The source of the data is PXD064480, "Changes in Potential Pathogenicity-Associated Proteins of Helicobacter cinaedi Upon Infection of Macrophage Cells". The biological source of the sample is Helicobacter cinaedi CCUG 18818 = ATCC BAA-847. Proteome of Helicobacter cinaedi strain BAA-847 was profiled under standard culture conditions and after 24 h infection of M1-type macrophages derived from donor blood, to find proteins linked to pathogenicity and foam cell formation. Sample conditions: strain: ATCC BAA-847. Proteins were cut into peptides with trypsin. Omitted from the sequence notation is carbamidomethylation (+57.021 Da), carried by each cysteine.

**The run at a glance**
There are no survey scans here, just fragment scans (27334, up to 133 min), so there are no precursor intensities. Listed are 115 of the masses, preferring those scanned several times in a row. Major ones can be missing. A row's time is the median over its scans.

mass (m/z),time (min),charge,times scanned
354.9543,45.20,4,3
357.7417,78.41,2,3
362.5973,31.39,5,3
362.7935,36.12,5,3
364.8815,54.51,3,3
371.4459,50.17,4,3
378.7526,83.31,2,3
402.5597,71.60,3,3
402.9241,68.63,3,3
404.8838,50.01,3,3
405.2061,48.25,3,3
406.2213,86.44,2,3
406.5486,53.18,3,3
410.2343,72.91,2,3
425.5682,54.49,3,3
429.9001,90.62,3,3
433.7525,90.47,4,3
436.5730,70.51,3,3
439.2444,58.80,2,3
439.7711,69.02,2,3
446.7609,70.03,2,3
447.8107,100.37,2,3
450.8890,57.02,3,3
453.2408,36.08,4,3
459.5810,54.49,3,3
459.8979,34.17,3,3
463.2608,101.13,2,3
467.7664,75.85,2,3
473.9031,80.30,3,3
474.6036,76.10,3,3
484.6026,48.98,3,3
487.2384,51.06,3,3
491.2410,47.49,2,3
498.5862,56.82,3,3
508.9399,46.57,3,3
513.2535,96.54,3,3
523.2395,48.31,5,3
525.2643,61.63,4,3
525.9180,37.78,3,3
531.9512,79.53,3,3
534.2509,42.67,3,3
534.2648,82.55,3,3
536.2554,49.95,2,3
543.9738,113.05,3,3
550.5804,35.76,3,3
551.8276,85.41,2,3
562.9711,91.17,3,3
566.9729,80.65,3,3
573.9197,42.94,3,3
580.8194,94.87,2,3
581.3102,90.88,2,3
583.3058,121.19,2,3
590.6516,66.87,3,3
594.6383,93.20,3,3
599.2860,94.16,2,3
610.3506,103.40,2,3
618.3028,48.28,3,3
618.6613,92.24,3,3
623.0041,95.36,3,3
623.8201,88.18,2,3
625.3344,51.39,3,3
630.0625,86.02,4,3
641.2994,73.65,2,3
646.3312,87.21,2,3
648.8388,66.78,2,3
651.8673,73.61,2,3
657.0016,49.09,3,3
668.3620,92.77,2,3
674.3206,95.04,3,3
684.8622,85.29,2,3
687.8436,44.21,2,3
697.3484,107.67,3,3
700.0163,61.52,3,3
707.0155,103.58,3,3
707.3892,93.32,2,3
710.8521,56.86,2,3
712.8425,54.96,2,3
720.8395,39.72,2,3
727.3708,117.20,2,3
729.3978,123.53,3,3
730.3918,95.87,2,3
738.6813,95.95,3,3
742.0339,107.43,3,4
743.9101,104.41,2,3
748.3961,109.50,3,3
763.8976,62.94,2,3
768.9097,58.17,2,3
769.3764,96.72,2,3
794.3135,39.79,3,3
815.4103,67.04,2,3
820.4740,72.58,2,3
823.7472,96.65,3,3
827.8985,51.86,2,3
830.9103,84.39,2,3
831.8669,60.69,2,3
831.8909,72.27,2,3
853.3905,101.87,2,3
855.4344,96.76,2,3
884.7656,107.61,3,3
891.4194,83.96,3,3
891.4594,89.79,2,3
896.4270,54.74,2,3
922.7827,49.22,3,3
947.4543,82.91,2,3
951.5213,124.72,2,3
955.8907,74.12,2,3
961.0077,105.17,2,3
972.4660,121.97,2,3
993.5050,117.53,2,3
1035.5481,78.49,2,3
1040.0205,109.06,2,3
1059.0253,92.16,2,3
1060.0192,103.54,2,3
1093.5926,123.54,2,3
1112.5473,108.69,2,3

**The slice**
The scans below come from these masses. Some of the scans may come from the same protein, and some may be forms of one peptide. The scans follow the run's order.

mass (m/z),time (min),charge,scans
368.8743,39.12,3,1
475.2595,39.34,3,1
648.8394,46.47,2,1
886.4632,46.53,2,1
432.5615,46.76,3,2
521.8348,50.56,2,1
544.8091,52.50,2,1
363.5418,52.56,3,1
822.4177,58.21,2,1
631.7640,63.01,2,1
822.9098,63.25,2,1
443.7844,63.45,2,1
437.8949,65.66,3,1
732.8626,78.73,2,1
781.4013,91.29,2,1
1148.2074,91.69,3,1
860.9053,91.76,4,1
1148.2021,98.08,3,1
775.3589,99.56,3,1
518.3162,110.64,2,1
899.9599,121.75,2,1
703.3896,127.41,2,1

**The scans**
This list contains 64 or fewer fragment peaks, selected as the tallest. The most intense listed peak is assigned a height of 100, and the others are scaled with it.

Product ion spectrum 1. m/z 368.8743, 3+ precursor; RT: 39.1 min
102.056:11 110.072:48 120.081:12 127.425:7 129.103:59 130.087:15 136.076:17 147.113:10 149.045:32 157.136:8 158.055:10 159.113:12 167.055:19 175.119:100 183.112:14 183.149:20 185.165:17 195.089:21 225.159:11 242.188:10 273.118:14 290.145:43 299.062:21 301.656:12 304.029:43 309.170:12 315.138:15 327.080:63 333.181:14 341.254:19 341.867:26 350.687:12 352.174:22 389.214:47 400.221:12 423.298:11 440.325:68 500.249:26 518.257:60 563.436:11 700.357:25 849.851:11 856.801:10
Proposed sequence: KLVVM(+15.99)EVDR
Estimated confidence: 99%
Next best: none found
Protein: UDP-N-acetylmuramoyl-L-alanyl-D-glutamate--2,6-diaminopimelate ligase (murE, A0ABN0BB76)
Fragment annotation: immonium E 102.06, y1 175.12, b2-NH3 225.16, b2 242.19, y2-NH3 273.12, y2 290.15, b3 341.25, y3 389.21, b4-NH3 423.30, b4 440.33, y4-H2O 500.25, y4 518.26

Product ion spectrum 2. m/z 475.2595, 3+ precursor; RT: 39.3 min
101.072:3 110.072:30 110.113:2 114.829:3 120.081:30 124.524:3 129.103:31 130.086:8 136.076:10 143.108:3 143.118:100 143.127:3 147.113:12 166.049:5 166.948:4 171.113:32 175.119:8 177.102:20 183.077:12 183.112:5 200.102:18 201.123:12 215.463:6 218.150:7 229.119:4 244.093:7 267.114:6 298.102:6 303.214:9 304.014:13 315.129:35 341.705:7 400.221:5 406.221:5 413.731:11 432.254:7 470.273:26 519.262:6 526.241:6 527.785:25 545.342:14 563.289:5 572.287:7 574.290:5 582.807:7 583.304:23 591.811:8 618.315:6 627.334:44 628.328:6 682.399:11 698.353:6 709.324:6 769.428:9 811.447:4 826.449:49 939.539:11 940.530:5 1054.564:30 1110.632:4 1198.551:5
Proposed sequence: AVAQDIGSHIERK
Estimated confidence: 99%
Next best: none found
Protein: UDP-glucose 6-dehydrogenase (HCBAA847_1968, A0AAI8MPB0)
Fragment annotation: immonium Q 101.07, immonium H 110.07, y1-H2O 129.10, y1-NH3 130.09, a2 143.12, y1 147.11, b2 171.11, AQ internal 200.10, DI-CO internal 201.12, DI internal 229.12, QD internal 244.09, y2 303.21, AQD internal 315.13, y5++ 341.71, y7++ 413.73, y3 432.25, y8++ 470.27, y9++ 527.79, y4 545.34, y10-H2O++ 582.81, y10-NH3++ 583.30, y10++ 591.81, y11++ 627.33, y5 682.40, y6 769.43, y7 826.45, y8 939.54, y9 1054.56

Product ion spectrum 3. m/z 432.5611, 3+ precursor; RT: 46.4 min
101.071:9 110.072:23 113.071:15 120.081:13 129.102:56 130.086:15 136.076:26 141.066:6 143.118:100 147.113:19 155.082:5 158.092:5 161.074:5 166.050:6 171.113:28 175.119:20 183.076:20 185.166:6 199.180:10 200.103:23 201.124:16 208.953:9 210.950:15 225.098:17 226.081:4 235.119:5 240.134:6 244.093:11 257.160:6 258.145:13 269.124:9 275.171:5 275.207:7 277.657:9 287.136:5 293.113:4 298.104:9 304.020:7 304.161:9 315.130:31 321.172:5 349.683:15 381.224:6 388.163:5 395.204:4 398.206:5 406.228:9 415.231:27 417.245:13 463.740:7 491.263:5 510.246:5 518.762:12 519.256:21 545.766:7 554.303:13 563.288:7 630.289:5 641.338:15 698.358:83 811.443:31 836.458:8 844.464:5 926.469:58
Relative to scan 2, this peptide measures about 128.10 Da lighter. Recurring here: scan 2's b2. Moved by the same mass, divided by the ion's charge: scan 2's y2 to 175.12 (y1 here), y3 to 304.16 (y2 here), y4 to 417.25 (y3 here), y5 to 554.30 (y4 here), y5++ to 277.66 (y4++ here).
Proposed sequence: AVAQDIGSHIER
Estimated confidence: 99%
Next best: none found
Protein: UDP-glucose 6-dehydrogenase (HCBAA847_1968, A0AAI8MPB0)
Fragment annotation: immonium Q 101.07, immonium H 110.07, a2 143.12, y1-NH3 158.09, b2 171.11, y1 175.12, AQ internal 200.10, SH internal 225.10, IGS-H2O internal 240.13, QD internal 244.09, IGS internal 258.15, y4++ 277.66, y2-NH3 287.14, y2 304.16, AQD internal 315.13, y5++ 321.17, y6++ 349.68, IGSH internal 395.20, y7++ 406.23, y3 417.25, y8++ 463.74, y9-H2O++ 518.76, y9-NH3++ 519.26, y4 554.30, y10++ 563.29, y5 641.34, y6 698.36, y7 811.44, y8 926.47

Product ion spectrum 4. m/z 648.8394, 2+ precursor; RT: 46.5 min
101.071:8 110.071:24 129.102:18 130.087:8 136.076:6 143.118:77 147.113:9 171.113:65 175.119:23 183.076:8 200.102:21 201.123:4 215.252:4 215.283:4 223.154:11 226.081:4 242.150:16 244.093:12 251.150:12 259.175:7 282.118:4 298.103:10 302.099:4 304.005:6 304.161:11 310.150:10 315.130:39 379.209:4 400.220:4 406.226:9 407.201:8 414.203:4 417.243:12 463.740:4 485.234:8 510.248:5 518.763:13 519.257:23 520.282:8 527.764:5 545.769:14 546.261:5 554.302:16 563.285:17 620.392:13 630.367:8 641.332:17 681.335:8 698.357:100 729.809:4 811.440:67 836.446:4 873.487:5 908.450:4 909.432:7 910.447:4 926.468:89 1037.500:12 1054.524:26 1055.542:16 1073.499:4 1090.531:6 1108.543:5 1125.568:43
Proposed sequence: AVAQDIGSHIER as its M+1 isotope
Estimated confidence: 99%
Next best: none found
Protein: UDP-glucose 6-dehydrogenase (HCBAA847_1968, A0AAI8MPB0)
Fragment annotation: immonium Q 101.07, immonium H 110.07, a2 143.12, b2 171.11, y1 175.12, AQ internal 200.10, HI-CO internal 223.15, b3 242.15, QD internal 244.09, HI internal 251.15, GSH internal 282.12, y2 304.16, AQD internal 315.13, y3-NH3 400.22, y7++ 406.23, y3 417.24, y8++ 463.74, b5 485.23, y9-H2O++ 518.76, y9-NH3++ 519.26, y9++ 527.76, y4 554.30, y10++ 563.29, y5 641.33, y6-NH3 681.34, y6 698.36, y7 811.44, y8-H2O 908.45, y8-NH3 909.43, y8 926.47, y9-NH3 1037.50, y9 1054.52, y10-NH3 1108.54, y10 1125.57

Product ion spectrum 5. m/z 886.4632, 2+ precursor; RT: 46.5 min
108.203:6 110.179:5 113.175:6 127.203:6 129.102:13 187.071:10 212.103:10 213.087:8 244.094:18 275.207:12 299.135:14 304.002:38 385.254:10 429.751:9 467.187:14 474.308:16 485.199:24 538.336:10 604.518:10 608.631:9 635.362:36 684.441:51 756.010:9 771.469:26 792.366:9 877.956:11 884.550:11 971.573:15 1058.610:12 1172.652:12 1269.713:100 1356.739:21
Proposed sequence: GEGATSPNSSLSPLAQKK
Estimated confidence: 99%
Next best: none found
Protein: UDP-glucose 6-dehydrogenase (HCBAA847_1968, A0AAI8MPB0)
Fragment annotation: y1-H2O 129.10, b2 187.07, PN internal 212.10, b3 244.09, y2 275.21, SPN internal 299.14, y3-H2O 385.25, y4 474.31, b6-H2O 485.20, PLAQK internal 538.34, y12++ 635.36, y6 684.44, y7 771.47, precursor-NH3++ 877.96, y8 884.55, y9 971.57, y10 1058.61, y11 1172.65, y12 1269.71, y13 1356.74

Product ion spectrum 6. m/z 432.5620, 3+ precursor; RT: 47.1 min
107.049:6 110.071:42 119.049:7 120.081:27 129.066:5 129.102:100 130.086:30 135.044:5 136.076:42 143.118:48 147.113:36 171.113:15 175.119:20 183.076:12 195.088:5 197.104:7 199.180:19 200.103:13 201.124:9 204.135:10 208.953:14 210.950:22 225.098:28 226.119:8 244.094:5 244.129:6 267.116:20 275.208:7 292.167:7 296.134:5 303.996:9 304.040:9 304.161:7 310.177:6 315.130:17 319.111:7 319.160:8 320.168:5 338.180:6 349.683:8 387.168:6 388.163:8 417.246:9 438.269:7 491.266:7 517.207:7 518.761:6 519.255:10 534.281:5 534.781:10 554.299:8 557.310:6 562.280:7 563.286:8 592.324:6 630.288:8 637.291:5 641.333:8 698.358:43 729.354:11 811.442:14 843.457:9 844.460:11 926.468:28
Same precursor as scan 3. Recurring here: scan 3's y3, y4, y5, y6, y6++, y7, y8 and y10++.
Proposed sequence: AVAQDIGSHIER
Estimated confidence: 99%
Next best: none found
Protein: UDP-glucose 6-dehydrogenase (HCBAA847_1968, A0AAI8MPB0)
Fragment annotation: immonium H 110.07, a2 143.12, b2 171.11, y1 175.12, y2 304.16, AQD internal 315.13, SHI internal 338.18, y6++ 349.68, y3 417.25, y9-H2O++ 518.76, y9-NH3++ 519.26, y4 554.30, y10++ 563.29, y5 641.33, y6 698.36, y7 811.44, y8 926.47

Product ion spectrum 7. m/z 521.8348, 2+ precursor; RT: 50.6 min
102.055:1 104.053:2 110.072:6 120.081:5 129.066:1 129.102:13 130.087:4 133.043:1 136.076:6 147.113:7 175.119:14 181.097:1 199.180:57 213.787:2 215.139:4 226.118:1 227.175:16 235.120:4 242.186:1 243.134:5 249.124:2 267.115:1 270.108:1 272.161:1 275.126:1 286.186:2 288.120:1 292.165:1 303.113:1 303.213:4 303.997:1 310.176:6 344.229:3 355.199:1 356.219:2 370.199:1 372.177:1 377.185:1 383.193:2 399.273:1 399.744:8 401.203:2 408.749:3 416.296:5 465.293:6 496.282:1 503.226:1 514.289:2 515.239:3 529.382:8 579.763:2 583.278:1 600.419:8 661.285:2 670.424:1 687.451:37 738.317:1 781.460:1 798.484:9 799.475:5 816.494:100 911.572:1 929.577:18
Proposed sequence: IIESALIKR
Estimated confidence: 99%
Next best: none found
Protein: UDP-glucose 6-dehydrogenase (HCBAA847_1968, A0AAI8MPB0)
Fragment annotation: immonium E 102.06, y1 175.12, a2 199.18, IE-CO internal 215.14, b2 227.18, IK internal 242.19, IE internal 243.13, ESA-H2O internal 270.11, SAL internal 272.16, y2-NH3 286.19, ESA internal 288.12, y2 303.21, y6++ 344.23, b3 356.22, y3-NH3 399.27, y7-H2O++ 399.74, IESA internal 401.20, y7++ 408.75, y3 416.30, y8++ 465.29, b5-H2O 496.28, b5 514.29, y4 529.38, y5 600.42, y6-NH3 670.42, y6 687.45, y7-H2O 798.48, y7 816.49, y8-H2O 911.57, y8 929.58

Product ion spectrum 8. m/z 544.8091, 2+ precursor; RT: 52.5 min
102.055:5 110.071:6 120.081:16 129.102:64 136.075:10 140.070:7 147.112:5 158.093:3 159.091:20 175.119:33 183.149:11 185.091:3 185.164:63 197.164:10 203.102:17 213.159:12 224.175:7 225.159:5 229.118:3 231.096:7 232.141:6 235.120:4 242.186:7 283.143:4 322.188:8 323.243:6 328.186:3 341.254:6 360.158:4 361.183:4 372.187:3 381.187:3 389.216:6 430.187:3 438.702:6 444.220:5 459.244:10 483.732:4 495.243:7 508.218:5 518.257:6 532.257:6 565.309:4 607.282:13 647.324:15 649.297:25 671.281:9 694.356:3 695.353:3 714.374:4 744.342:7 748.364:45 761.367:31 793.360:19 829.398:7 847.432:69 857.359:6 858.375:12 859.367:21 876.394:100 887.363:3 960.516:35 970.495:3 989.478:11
Compared with scan 1, the neutral mass is about 16.00 Da lighter. Recurring here: that scan's b2, b3, y1, y3 and y4.
Proposed sequence: KLVVMEVDR
Estimated confidence: 99%
Next best: none found
Protein: UDP-N-acetylmuramoyl-L-alanyl-D-glutamate--2,6-diaminopimelate ligase (murE, A0ABN0BB76)
Fragment annotation: immonium E 102.06, y1-NH3 158.09, y1 175.12, b2-H2O 224.18, b2-NH3 225.16, b2 242.19, b3-H2O 323.24, b3 341.25, VME internal 360.16, y3-NH3 372.19, y3 389.22, y4 518.26, y5 649.30, y6 748.36, y7 847.43, y8 960.52

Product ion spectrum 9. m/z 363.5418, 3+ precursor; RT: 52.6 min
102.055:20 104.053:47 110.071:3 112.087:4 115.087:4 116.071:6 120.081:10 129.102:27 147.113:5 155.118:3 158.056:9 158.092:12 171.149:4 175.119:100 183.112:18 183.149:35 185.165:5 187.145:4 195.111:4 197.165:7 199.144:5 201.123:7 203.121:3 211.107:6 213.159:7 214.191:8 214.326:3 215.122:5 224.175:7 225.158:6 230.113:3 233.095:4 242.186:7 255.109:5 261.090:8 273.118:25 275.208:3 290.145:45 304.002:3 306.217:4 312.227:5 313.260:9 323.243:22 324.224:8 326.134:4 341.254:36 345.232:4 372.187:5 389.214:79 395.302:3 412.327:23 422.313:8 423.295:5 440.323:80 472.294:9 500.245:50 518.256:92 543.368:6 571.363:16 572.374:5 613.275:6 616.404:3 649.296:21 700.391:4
Same neutral mass as scan 8, in a different charge state and at about the same time. Shared peaks include scan 8's b2, b3, y1, y3, y4 and y5.
Proposed sequence: KLVVMEVDR
Estimated confidence: 99%
Next best: none found
Protein: UDP-N-acetylmuramoyl-L-alanyl-D-glutamate--2,6-diaminopimelate ligase (murE, A0ABN0BB76)
Fragment annotation: immonium E 102.06, immonium M 104.05, immonium R-NH3 112.09, y1-NH3 158.09, VV-CO internal 171.15, y1 175.12, LV-CO internal 185.17, y3++ 195.11, VV internal 199.14, LV internal 213.16, a2 214.19, b2-H2O 224.18, b2-NH3 225.16, ME-CO internal 233.10, b2 242.19, ME internal 261.09, y2-NH3 273.12, y2 290.15, LVV internal 312.23, a3 313.26, b3-H2O 323.24, b3-NH3 324.22, b3 341.25, y3-NH3 372.19, y3 389.21, a4 412.33, b4-H2O 422.31, b4-NH3 423.30, b4 440.32, y4-H2O 500.25, y4 518.26, a5 543.37, b5 571.36, y5 649.30

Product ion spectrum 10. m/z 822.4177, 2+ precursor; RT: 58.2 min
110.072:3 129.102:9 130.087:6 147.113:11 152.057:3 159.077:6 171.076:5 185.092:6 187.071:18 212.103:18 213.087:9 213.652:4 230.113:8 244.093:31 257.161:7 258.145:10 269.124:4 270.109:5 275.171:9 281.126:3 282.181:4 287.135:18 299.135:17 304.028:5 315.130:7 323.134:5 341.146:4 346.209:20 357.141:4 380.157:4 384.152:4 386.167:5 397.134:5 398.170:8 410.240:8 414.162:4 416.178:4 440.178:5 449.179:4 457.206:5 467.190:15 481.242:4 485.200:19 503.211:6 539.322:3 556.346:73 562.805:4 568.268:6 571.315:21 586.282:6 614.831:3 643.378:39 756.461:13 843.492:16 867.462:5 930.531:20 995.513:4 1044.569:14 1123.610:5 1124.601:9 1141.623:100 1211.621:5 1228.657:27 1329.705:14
Relative to scan 5, the neutral mass is about 128.09 Da lighter. The peaks in common include scan 5's b2 and b3. Shifted by that mass: that scan's y2 to 147.11 (y1 here), y4 to 346.21 (y3 here), y6 to 556.35 (y5 here), y7 to 643.38 (y6 here), y8 to 756.46 (y7 here).
Proposed sequence: GEGATSPNSSLSPLAQK
Estimated confidence: 99%
Next best: none found
Protein: UDP-glucose 6-dehydrogenase (HCBAA847_1968, A0AAI8MPB0)
Fragment annotation: y1-H2O 129.10, y1-NH3 130.09, y1 147.11, a2 159.08, SP internal 185.09, b2 187.07, PN internal 212.10, GAT internal 230.11, b3 244.09, y2-H2O 257.16, y2-NH3 258.15, y2 275.17, SPN-H2O internal 281.13, PLA internal 282.18, a4 287.14, SPN internal 299.14, b4 315.13, y3 346.21, SPNS internal 386.17, b5-H2O 398.17, PLAQ internal 410.24, b5 416.18, b6-H2O 485.20, b6 503.21, y5-NH3 539.32, y5 556.35, y11-NH3++ 562.81, y11++ 571.32, PNSSLS internal 586.28, y12++ 614.83, y6 643.38, y7 756.46, y8 843.49, y9 930.53, y10 1044.57, y11-H2O 1123.61, y11-NH3 1124.60, y11 1141.62, y12-NH3 1211.62, y12 1228.66, y13 1329.71

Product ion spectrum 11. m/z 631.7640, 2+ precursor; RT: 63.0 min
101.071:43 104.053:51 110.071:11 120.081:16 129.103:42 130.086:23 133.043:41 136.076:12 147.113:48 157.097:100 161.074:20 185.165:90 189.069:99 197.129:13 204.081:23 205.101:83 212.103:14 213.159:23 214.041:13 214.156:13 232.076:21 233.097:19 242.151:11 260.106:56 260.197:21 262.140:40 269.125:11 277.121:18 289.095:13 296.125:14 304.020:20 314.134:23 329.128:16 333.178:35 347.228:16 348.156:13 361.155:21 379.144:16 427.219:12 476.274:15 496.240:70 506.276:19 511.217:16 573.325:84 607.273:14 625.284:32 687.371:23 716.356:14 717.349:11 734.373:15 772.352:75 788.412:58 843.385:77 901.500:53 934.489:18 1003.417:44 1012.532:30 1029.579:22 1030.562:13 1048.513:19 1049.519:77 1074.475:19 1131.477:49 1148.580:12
Proposed sequence: MGACAFEYADK
Estimated confidence: 99%
Next best: none found
Protein: UDP-N-acetylmuramoyl-L-alanyl-D-glutamate--2,6-diaminopimelate ligase (murE, A0ABN0BB76)
Fragment annotation: immonium M 104.05, immonium F 120.08, y1-H2O 129.10, y1-NH3 130.09, immonium C(cam) 133.04, immonium Y 136.08, y1 147.11, a2 161.07, b2 189.07, b3 260.11, y2 262.14, GAC internal 289.10, y3 333.18, AFE internal 348.16, CAF internal 379.14, y4 496.24, AFEY internal 511.22, y5-H2O 607.27, y5 625.28, y6 772.35, y7 843.39, y8 1003.42, y10 1131.48
Probably co-isolated: TMQLTNPSEIK, charge 2, m/z 631.33; its peaks: b2 233.10, y2 260.20, b3 361.16, y4 476.27, y5 573.33, y6 687.37, y7 788.41, y8 901.50

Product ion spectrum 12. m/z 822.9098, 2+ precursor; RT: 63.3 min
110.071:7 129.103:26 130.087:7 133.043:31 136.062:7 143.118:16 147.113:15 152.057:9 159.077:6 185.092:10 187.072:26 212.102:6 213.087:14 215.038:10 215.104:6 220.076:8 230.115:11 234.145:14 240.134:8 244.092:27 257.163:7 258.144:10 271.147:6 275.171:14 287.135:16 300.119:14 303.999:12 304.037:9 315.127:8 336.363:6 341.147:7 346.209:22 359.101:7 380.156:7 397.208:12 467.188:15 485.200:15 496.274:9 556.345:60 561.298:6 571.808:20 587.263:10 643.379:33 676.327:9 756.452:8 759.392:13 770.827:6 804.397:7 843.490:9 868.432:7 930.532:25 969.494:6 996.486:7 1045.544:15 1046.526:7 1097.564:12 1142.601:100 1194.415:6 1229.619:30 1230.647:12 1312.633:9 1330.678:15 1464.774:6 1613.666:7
Compared with scan 10, this peptide measures about 0.98 Da heavier. Shared peaks include that scan's y1, y2, y3, y5, y6, y7, y8 and y9. Moved by the same mass, divided by the ion's charge: scan 10's y10 to 1045.54, y11 to 1142.60, y11++ to 571.81, y12 to 1229.62, y13 to 1330.68.
Proposed sequence: GEGATSPN(+0.98)SSLSPLAQK
Estimated confidence: 99%
Next best: none found
Protein: UDP-glucose 6-dehydrogenase (HCBAA847_1968, A0AAI8MPB0)
Fragment annotation: y1-H2O 129.10, y1-NH3 130.09, y1 147.11, a2 159.08, SP internal 185.09, b2 187.07, GAT-H2O internal 212.10, PN(+0.98) internal 213.09, GAT internal 230.12, b3 244.09, y2-H2O 257.16, y2-NH3 258.14, y2 275.17, a4 287.14, SPN(+0.98) internal 300.12, b4 315.13, y3 346.21, b6-H2O 485.20, y5 556.35, y11++ 571.81, PN(+0.98)SSLS internal 587.26, y6 643.38, y7 756.45, y8 843.49, y9 930.53, y10 1045.54, y11 1142.60, y12 1229.62, y13 1330.68

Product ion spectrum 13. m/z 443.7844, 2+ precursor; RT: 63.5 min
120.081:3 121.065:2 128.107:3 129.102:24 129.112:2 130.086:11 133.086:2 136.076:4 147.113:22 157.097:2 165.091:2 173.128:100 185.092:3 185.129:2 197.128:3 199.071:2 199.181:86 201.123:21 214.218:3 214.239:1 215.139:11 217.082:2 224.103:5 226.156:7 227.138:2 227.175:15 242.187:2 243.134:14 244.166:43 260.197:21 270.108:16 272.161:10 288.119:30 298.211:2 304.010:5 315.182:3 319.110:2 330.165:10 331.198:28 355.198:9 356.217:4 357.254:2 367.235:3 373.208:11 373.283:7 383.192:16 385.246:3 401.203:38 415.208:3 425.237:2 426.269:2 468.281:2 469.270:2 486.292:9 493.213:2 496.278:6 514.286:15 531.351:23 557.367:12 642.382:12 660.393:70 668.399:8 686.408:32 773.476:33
Against scan 7, this peptide measures about 156.10 Da lighter. The peaks in common include that scan's b2, b3 and b5. Shifted by that mass: that scan's y2 to 147.11 (y1 here), y3 to 260.20 (y2 here), y4 to 373.28 (y3 here), y6 to 531.35 (y5 here), y7 to 660.39 (y6 here).
Proposed sequence: IIESALIK
Estimated confidence: 99%
Next best: none found
Protein: UDP-glucose 6-dehydrogenase (HCBAA847_1968, A0AAI8MPB0)
Fragment annotation: y1-H2O 129.10, y1-NH3 130.09, y1 147.11, a2 199.18, b2 227.18, y2-H2O 242.19, y2 260.20, ESA-H2O internal 270.11, SAL internal 272.16, ESA internal 288.12, ALI internal 298.21, IES internal 330.17, b3 356.22, y3 373.28, SALI internal 385.25, IESA internal 401.20, b4-H2O 425.24, a5 486.29, b5-H2O 496.28, b5 514.29, y5 531.35, y6-H2O 642.38, y6 660.39, y7 773.48

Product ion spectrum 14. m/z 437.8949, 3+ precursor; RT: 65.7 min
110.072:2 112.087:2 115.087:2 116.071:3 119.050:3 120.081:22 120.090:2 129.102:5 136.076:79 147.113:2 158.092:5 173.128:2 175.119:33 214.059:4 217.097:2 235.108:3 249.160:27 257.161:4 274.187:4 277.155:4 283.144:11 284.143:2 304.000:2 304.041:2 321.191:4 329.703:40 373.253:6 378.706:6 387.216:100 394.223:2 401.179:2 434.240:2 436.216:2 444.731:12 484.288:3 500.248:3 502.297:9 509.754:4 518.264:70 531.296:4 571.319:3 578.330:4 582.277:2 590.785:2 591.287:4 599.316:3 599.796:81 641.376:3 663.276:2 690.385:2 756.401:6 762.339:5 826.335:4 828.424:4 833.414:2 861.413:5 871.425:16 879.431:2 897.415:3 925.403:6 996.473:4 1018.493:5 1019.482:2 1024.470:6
Proposed sequence: IYFDDREVVR
Estimated confidence: 99%
Next best: none found
Protein: UDP-N-acetylmuramoyl-L-alanyl-D-glutamate--2,6-diaminopimelate ligase (murE, A0ABN0BB76)
Fragment annotation: immonium R-NH3 112.09, immonium F 120.08, immonium Y 136.08, y1-NH3 158.09, y1 175.12, a2 249.16, y2-NH3 257.16, y2 274.19, b2 277.16, y5-NH3++ 321.19, y5++ 329.70, y3 373.25, y6-NH3++ 378.71, y6++ 387.22, DRE internal 401.18, y7-NH3++ 436.22, y7++ 444.73, y4-H2O 484.29, DREV internal 500.25, y4 502.30, y8-NH3++ 509.75, y8++ 518.26, y9-H2O++ 590.79, y9-NH3++ 591.29, y9++ 599.80, y5-NH3 641.38, y6-NH3 756.40, y7-NH3 871.43, y8-NH3 1018.49

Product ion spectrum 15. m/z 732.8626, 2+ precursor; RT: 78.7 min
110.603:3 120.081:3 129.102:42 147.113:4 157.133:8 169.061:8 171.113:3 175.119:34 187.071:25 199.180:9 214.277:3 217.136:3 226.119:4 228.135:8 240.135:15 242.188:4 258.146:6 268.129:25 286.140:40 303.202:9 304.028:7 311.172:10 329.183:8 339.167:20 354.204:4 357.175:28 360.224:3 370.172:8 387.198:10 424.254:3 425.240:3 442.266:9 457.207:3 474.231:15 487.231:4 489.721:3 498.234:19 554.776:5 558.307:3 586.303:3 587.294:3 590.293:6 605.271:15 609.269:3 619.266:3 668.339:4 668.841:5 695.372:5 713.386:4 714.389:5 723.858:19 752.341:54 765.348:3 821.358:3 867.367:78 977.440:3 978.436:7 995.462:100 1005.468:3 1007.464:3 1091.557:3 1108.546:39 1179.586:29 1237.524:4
Proposed sequence: EGVAIKDFMSPDR
Estimated confidence: 99%
Next best: none found
Protein: UDP-glucose 6-dehydrogenase (HCBAA847_1968, A0AAI8MPB0)
Fragment annotation: immonium F 120.08, b2-H2O 169.06, VA internal 171.11, y1 175.12, b2 187.07, GVA internal 228.14, IK internal 242.19, a3 258.15, b3-H2O 268.13, b3 286.14, a4 329.18, b4-H2O 339.17, b4 357.18, y3-NH3 370.17, y3 387.20, y4-NH3 457.21, y4 474.23, y8-NH3++ 489.72, y8++ 498.23, y9++ 554.78, y10++ 590.29, y5 605.27, y12++ 668.34, y12++ 13C 668.84, b7-H2O 695.37, b7 713.39, precursor-H2O++ 723.86, y6 752.34, y7 867.37, y8-NH3 978.44, y8 995.46, y9 1108.55, y10 1179.59

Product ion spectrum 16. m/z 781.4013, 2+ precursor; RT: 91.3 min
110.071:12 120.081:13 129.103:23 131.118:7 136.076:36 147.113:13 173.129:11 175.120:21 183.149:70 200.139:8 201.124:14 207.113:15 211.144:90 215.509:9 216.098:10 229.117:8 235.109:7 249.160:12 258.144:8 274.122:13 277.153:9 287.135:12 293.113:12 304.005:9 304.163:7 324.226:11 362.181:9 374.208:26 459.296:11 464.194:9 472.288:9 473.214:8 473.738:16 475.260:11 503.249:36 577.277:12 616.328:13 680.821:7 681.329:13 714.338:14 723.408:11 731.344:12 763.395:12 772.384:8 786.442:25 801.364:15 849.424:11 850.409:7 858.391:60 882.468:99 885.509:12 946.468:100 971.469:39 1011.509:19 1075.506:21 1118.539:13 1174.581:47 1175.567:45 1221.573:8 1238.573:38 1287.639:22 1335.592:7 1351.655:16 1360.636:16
Proposed sequence: IPIYEPGLEEM(+15.99)VR
Estimated confidence: 99%
Next best: none found
Protein: UDP-glucose 6-dehydrogenase (HCBAA847_1968, A0AAI8MPB0)
Fragment annotation: immonium Y 136.08, y1 175.12, a2 183.15, b2 211.14, b3 324.23, PIY internal 374.21, y8++ 473.74, PIYE internal 503.25, b5 616.33, precursor-H2O++ 772.38, y7 849.42, y8-CH4SO 882.47, y8 946.47, y9-CH4SO 1011.51, y9 1075.51, y10-CH4SO 1174.58, y10 1238.57, y11 1351.66

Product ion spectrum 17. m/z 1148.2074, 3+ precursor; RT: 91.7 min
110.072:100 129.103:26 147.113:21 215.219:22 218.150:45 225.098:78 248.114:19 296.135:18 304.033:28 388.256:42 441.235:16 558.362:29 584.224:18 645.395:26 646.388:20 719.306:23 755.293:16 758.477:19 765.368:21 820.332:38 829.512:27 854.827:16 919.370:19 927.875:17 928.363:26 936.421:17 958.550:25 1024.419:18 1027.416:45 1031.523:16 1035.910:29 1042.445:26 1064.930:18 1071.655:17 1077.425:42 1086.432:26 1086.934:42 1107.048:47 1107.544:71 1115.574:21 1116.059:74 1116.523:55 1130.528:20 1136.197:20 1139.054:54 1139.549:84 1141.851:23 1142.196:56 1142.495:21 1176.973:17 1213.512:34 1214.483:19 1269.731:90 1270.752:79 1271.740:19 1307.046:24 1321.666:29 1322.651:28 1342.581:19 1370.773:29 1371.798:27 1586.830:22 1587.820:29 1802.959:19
Proposed sequence: HSACQGNSSLGNHSSDSQSETPTLEALSGLGIAK as its M+2 isotope
Estimated confidence: 99%
Next best: none found
Protein: UDP-glucose 6-dehydrogenase (HCBAA847_1968, A0AAI8MPB0)
Fragment annotation: immonium H 110.07, y1-H2O 129.10, y1 147.11, y2 218.15, b2 225.10, b3 296.14, y4 388.26, PTLE internal 441.24, y6 558.36, b5 584.22, y7 645.40, b14++ 719.31, b7 755.29, y8 758.48, b16++ 820.33, y9 829.51, b17-H2O++ 854.83, b18-NH3++ 919.37, b18++ 927.88, y10 958.55, b10-H2O 1024.42, b20-NH3++ 1027.42, b20++ 1035.91, b10 1042.45, y11 1071.66, b21-H2O++ 1077.43, b21++ 1086.43, b21++ 13C 1086.93, precursor-NH3+++ 1141.85, b23-NH3++ 1176.97, b12 1213.51, y13 1269.73, y14 1370.77

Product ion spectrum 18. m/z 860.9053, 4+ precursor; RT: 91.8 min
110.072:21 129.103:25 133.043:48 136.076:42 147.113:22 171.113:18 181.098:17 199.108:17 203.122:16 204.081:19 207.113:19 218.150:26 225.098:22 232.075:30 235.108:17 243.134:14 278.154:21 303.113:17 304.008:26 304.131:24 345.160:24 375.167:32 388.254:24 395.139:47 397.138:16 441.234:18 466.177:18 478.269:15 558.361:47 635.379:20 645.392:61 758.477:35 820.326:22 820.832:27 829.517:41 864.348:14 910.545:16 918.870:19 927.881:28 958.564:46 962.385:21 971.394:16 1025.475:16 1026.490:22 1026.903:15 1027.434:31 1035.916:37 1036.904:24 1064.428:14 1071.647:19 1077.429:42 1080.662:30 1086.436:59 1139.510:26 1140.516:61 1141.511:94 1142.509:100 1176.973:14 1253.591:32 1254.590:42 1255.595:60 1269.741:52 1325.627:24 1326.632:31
Proposed sequence: HSACQGNSSLGNHSSDSQSETPTLEALSGLGIAK
Estimated confidence: 90%
Next best: none found
Protein: UDP-glucose 6-dehydrogenase (HCBAA847_1968, A0AAI8MPB0)
Fragment annotation: immonium H 110.07, y1-H2O 129.10, immonium C(cam) 133.04, y1 147.11, y2 218.15, b2 225.10, y4 388.25, PTLE internal 441.23, y6 558.36, y13++ 635.38, y7 645.39, y8 758.48, b16++ 820.33, b16++ 13C 820.83, y9 829.52, b18-H2O++ 918.87, b18++ 927.88, y10 958.56, b19-H2O++ 962.39, b19++ 971.39, b20-H2O++ 1026.90, b20++ 1035.92, y11 1071.65, b21-H2O++ 1077.43, b21++ 1086.44, b23-NH3++ 1176.97, y13 1269.74

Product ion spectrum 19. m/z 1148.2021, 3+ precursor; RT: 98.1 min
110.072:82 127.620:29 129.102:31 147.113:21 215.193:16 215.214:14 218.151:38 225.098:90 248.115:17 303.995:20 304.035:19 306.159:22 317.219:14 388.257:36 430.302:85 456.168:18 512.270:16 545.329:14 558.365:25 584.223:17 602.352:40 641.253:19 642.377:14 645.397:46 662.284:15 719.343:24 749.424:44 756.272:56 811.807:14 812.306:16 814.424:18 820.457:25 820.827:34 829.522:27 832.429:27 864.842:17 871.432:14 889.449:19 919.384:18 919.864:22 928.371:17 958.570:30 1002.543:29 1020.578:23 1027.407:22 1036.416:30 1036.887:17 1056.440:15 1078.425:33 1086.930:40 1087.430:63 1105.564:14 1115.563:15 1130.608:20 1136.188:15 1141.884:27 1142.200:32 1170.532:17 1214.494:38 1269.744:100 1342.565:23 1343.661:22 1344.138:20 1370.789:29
Proposed sequence: HSACQGN(+0.98)SSLGNHSSDSQSETPTLEALSGLGIAK as its M+1 isotope
Estimated confidence: 85%
Next best: none found
Protein: UDP-glucose 6-dehydrogenase (HCBAA847_1968, A0AAI8MPB0)
Fragment annotation: immonium H 110.07, y1-H2O 129.10, y1 147.11, y2 218.15, b2 225.10, y4 388.26, b4 456.17, PTLEA internal 512.27, y6 558.37, b5 584.22, b6 641.25, y7 645.40, b7 756.27, b16-H2O++ 811.81, b16-NH3++ 812.31, b16++ 820.83, y9 829.52, b18-NH3++ 919.86, b18++ 928.37, y10 958.57, b20-H2O++ 1027.41, b20++ 1036.42, b21-NH3++ 1078.43, b21++ 1086.93, b21++ 13C 1087.43, y22-H2O++ 1105.56, precursor-H2O+++ 1141.88, precursor-NH3+++ 1142.20, b12 1214.49, y13 1269.74, b26++ 1342.57, y27++ 1343.66, y14 1370.79

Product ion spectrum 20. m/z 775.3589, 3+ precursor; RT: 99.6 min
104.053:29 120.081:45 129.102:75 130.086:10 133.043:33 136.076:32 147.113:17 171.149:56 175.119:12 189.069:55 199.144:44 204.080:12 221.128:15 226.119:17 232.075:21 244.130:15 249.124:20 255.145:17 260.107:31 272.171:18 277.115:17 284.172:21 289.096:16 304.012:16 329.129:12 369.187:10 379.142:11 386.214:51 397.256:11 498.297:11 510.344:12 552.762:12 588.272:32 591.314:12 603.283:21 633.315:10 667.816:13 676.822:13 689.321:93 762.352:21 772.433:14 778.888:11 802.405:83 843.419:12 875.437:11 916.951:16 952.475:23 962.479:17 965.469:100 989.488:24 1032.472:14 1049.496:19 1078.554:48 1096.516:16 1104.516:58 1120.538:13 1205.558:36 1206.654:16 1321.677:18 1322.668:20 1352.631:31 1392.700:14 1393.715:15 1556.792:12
Proposed sequence: MGACAFEYADKLYITSDNPR as its M+2 isotope
Estimated confidence: 99%
Next best: none found
Protein: UDP-N-acetylmuramoyl-L-alanyl-D-glutamate--2,6-diaminopimelate ligase (murE, A0ABN0BB76)
Fragment annotation: immonium M 104.05, immonium F 120.08, immonium C(cam) 133.04, immonium Y 136.08, y1 175.12, b2 189.07, AC-CO internal 204.08, AC internal 232.08, DK internal 244.13, y2-NH3 255.15, b3 260.11, y2 272.17, GAC internal 289.10, y3-NH3 369.19, CAF internal 379.14, y3 386.21, y5 588.27, y6 689.32, y7 802.41, y8 965.47, y9 1078.55, y10 1206.65, y11 1321.68, y12 1392.70, y12 13C 1393.72

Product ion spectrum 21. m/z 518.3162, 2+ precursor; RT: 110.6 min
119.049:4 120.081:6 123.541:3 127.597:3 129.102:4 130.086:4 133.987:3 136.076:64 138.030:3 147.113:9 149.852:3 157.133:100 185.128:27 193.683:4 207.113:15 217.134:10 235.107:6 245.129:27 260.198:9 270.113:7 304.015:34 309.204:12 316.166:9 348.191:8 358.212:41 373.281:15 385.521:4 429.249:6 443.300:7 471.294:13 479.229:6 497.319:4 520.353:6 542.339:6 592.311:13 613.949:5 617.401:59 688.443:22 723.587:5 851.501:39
Proposed sequence: ALYAPFLLK
Estimated confidence: 99%
Next best: none found
Protein: UDP-glucose 6-dehydrogenase (HCBAA847_1968, A0AAI8MPB0)
Fragment annotation: immonium F 120.08, y1-H2O 129.10, y1-NH3 130.09, immonium Y 136.08, y1 147.11, a2 157.13, b2 185.13, YA-CO internal 207.11, PF-CO internal 217.13, YA internal 235.11, PF internal 245.13, y2 260.20, y5++ 309.20, APF internal 316.17, b3 348.19, PFL internal 358.21, y3 373.28, APFL internal 429.25, PFLL internal 471.29, YAPF internal 479.23, y4 520.35, y5 617.40, y6 688.44, y7 851.50

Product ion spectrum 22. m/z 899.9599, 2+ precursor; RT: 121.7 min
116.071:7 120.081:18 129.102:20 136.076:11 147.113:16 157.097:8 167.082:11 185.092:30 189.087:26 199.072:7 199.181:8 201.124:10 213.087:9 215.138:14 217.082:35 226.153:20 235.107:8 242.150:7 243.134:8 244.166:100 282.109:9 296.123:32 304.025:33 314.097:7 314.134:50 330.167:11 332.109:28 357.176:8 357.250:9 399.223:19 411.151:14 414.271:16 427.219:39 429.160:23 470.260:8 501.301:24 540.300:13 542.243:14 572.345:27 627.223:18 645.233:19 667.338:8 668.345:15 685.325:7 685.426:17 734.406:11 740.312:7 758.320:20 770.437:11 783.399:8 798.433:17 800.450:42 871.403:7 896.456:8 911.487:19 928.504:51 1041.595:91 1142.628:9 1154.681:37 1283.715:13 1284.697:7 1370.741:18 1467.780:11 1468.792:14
Proposed sequence: SEDPSEILQDIASGLPK
Estimated confidence: 99%
Next best: none found
Protein: UDP-N-acetylmuramoyl-L-alanyl-D-glutamate--2,6-diaminopimelate ligase (murE, A0ABN0BB76)
Fragment annotation: y1-H2O 129.10, y1 147.11, PS-CO internal 157.10, PS-H2O internal 167.08, PS internal 185.09, a2 189.09, b2-H2O 199.07, DP internal 213.09, EI-CO internal 215.14, b2 217.08, y2-H2O 226.15, LQ internal 242.15, EI internal 243.13, y2 244.17, PSE-H2O internal 296.12, b3-H2O 314.10, PSE internal 314.13, SEI internal 330.17, b3 332.11, LQD internal 357.18, y3 357.25, b4-H2O 411.15, y4 414.27, PSEI internal 427.22, b4 429.16, ILQD internal 470.26, y5 501.30, PSEIL internal 540.30, y6 572.35, b6-H2O 627.22, b6 645.23, y7 685.43, y14++ 734.41, b7-H2O 740.31, b7 758.32, y15-NH3++ 783.40, y8 800.45, b8 871.40, y9-NH3 911.49, y9 928.50, y10 1041.60, y11 1154.68, y12 1283.72, y13 1370.74

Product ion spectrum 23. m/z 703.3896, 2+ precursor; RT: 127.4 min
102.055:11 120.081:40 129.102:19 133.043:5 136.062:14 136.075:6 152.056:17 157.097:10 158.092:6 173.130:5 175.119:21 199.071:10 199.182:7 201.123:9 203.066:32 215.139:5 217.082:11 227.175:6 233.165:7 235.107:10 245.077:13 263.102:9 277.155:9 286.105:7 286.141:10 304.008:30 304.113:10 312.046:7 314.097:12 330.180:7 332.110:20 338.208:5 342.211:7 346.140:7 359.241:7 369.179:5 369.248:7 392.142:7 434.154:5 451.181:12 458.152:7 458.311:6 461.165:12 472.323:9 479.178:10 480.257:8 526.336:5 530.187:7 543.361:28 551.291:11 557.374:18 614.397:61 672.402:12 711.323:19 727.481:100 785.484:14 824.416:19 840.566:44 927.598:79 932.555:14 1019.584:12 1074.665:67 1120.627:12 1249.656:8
Proposed sequence: no confident match

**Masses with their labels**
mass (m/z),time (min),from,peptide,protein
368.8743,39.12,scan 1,KLVVM(+15.99)EVDR,murE
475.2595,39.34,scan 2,AVAQDIGSHIERK,UDP-glucose 6-dehydrogenase (A0AAI8MPB0)
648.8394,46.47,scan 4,AVAQDIGSHIER as its M+1 isotope,UDP-glucose 6-dehydrogenase (A0AAI8MPB0)
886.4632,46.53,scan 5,GEGATSPNSSLSPLAQKK,UDP-glucose 6-dehydrogenase (A0AAI8MPB0)
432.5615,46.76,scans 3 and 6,AVAQDIGSHIER,UDP-glucose 6-dehydrogenase (A0AAI8MPB0)
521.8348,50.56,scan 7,IIESALIKR,UDP-glucose 6-dehydrogenase (A0AAI8MPB0)
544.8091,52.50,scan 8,KLVVMEVDR,murE
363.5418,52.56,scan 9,KLVVMEVDR,murE
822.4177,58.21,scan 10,GEGATSPNSSLSPLAQK,UDP-glucose 6-dehydrogenase (A0AAI8MPB0)
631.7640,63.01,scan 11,MGACAFEYADK,murE
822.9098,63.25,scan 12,GEGATSPN(+0.98)SSLSPLAQK,UDP-glucose 6-dehydrogenase (A0AAI8MPB0)
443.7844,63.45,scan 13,IIESALIK,UDP-glucose 6-dehydrogenase (A0AAI8MPB0)
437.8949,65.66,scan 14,IYFDDREVVR,murE
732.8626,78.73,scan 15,EGVAIKDFMSPDR,UDP-glucose 6-dehydrogenase (A0AAI8MPB0)
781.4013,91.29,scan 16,IPIYEPGLEEM(+15.99)VR,UDP-glucose 6-dehydrogenase (A0AAI8MPB0)
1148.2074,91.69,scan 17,HSACQGNSSLGNHSSDSQSETPTLEALSGLGIAK as its M+2 isotope,UDP-glucose 6-dehydrogenase (A0AAI8MPB0)
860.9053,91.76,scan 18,HSACQGNSSLGNHSSDSQSETPTLEALSGLGIAK,UDP-glucose 6-dehydrogenase (A0AAI8MPB0)
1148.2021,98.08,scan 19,HSACQGN(+0.98)SSLGNHSSDSQSETPTLEALSGLGIAK as its M+1 isotope,UDP-glucose 6-dehydrogenase (A0AAI8MPB0)
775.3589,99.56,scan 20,MGACAFEYADKLYITSDNPR as its M+2 isotope,murE
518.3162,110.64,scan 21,ALYAPFLLK,UDP-glucose 6-dehydrogenase (A0AAI8MPB0)
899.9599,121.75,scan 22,SEDPSEILQDIASGLPK,murE
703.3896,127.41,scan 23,unlabelled,-

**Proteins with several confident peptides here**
- Scans 1, 8, 9, 11, 14, 20 and 22: 5 peptides of UDP-N-acetylmuramoyl-L-alanyl-D-glutamate--2,6-diaminopimelate ligase (murE, A0ABN0BB76). These scans cover residues 366-402, 407-415 and 450-459 of its 464 residues.
- Scans 2, 3, 4, 5, 6, 7, 10, 12, 13, 15, 16, 17, 18, 19 and 21: 10 peptides of UDP-glucose 6-dehydrogenase (HCBAA847_1968, A0AAI8MPB0). These scans cover residues 44-56, 101-113, 134-142, 145-196, 245-257 and 273-281 of its 531 residues.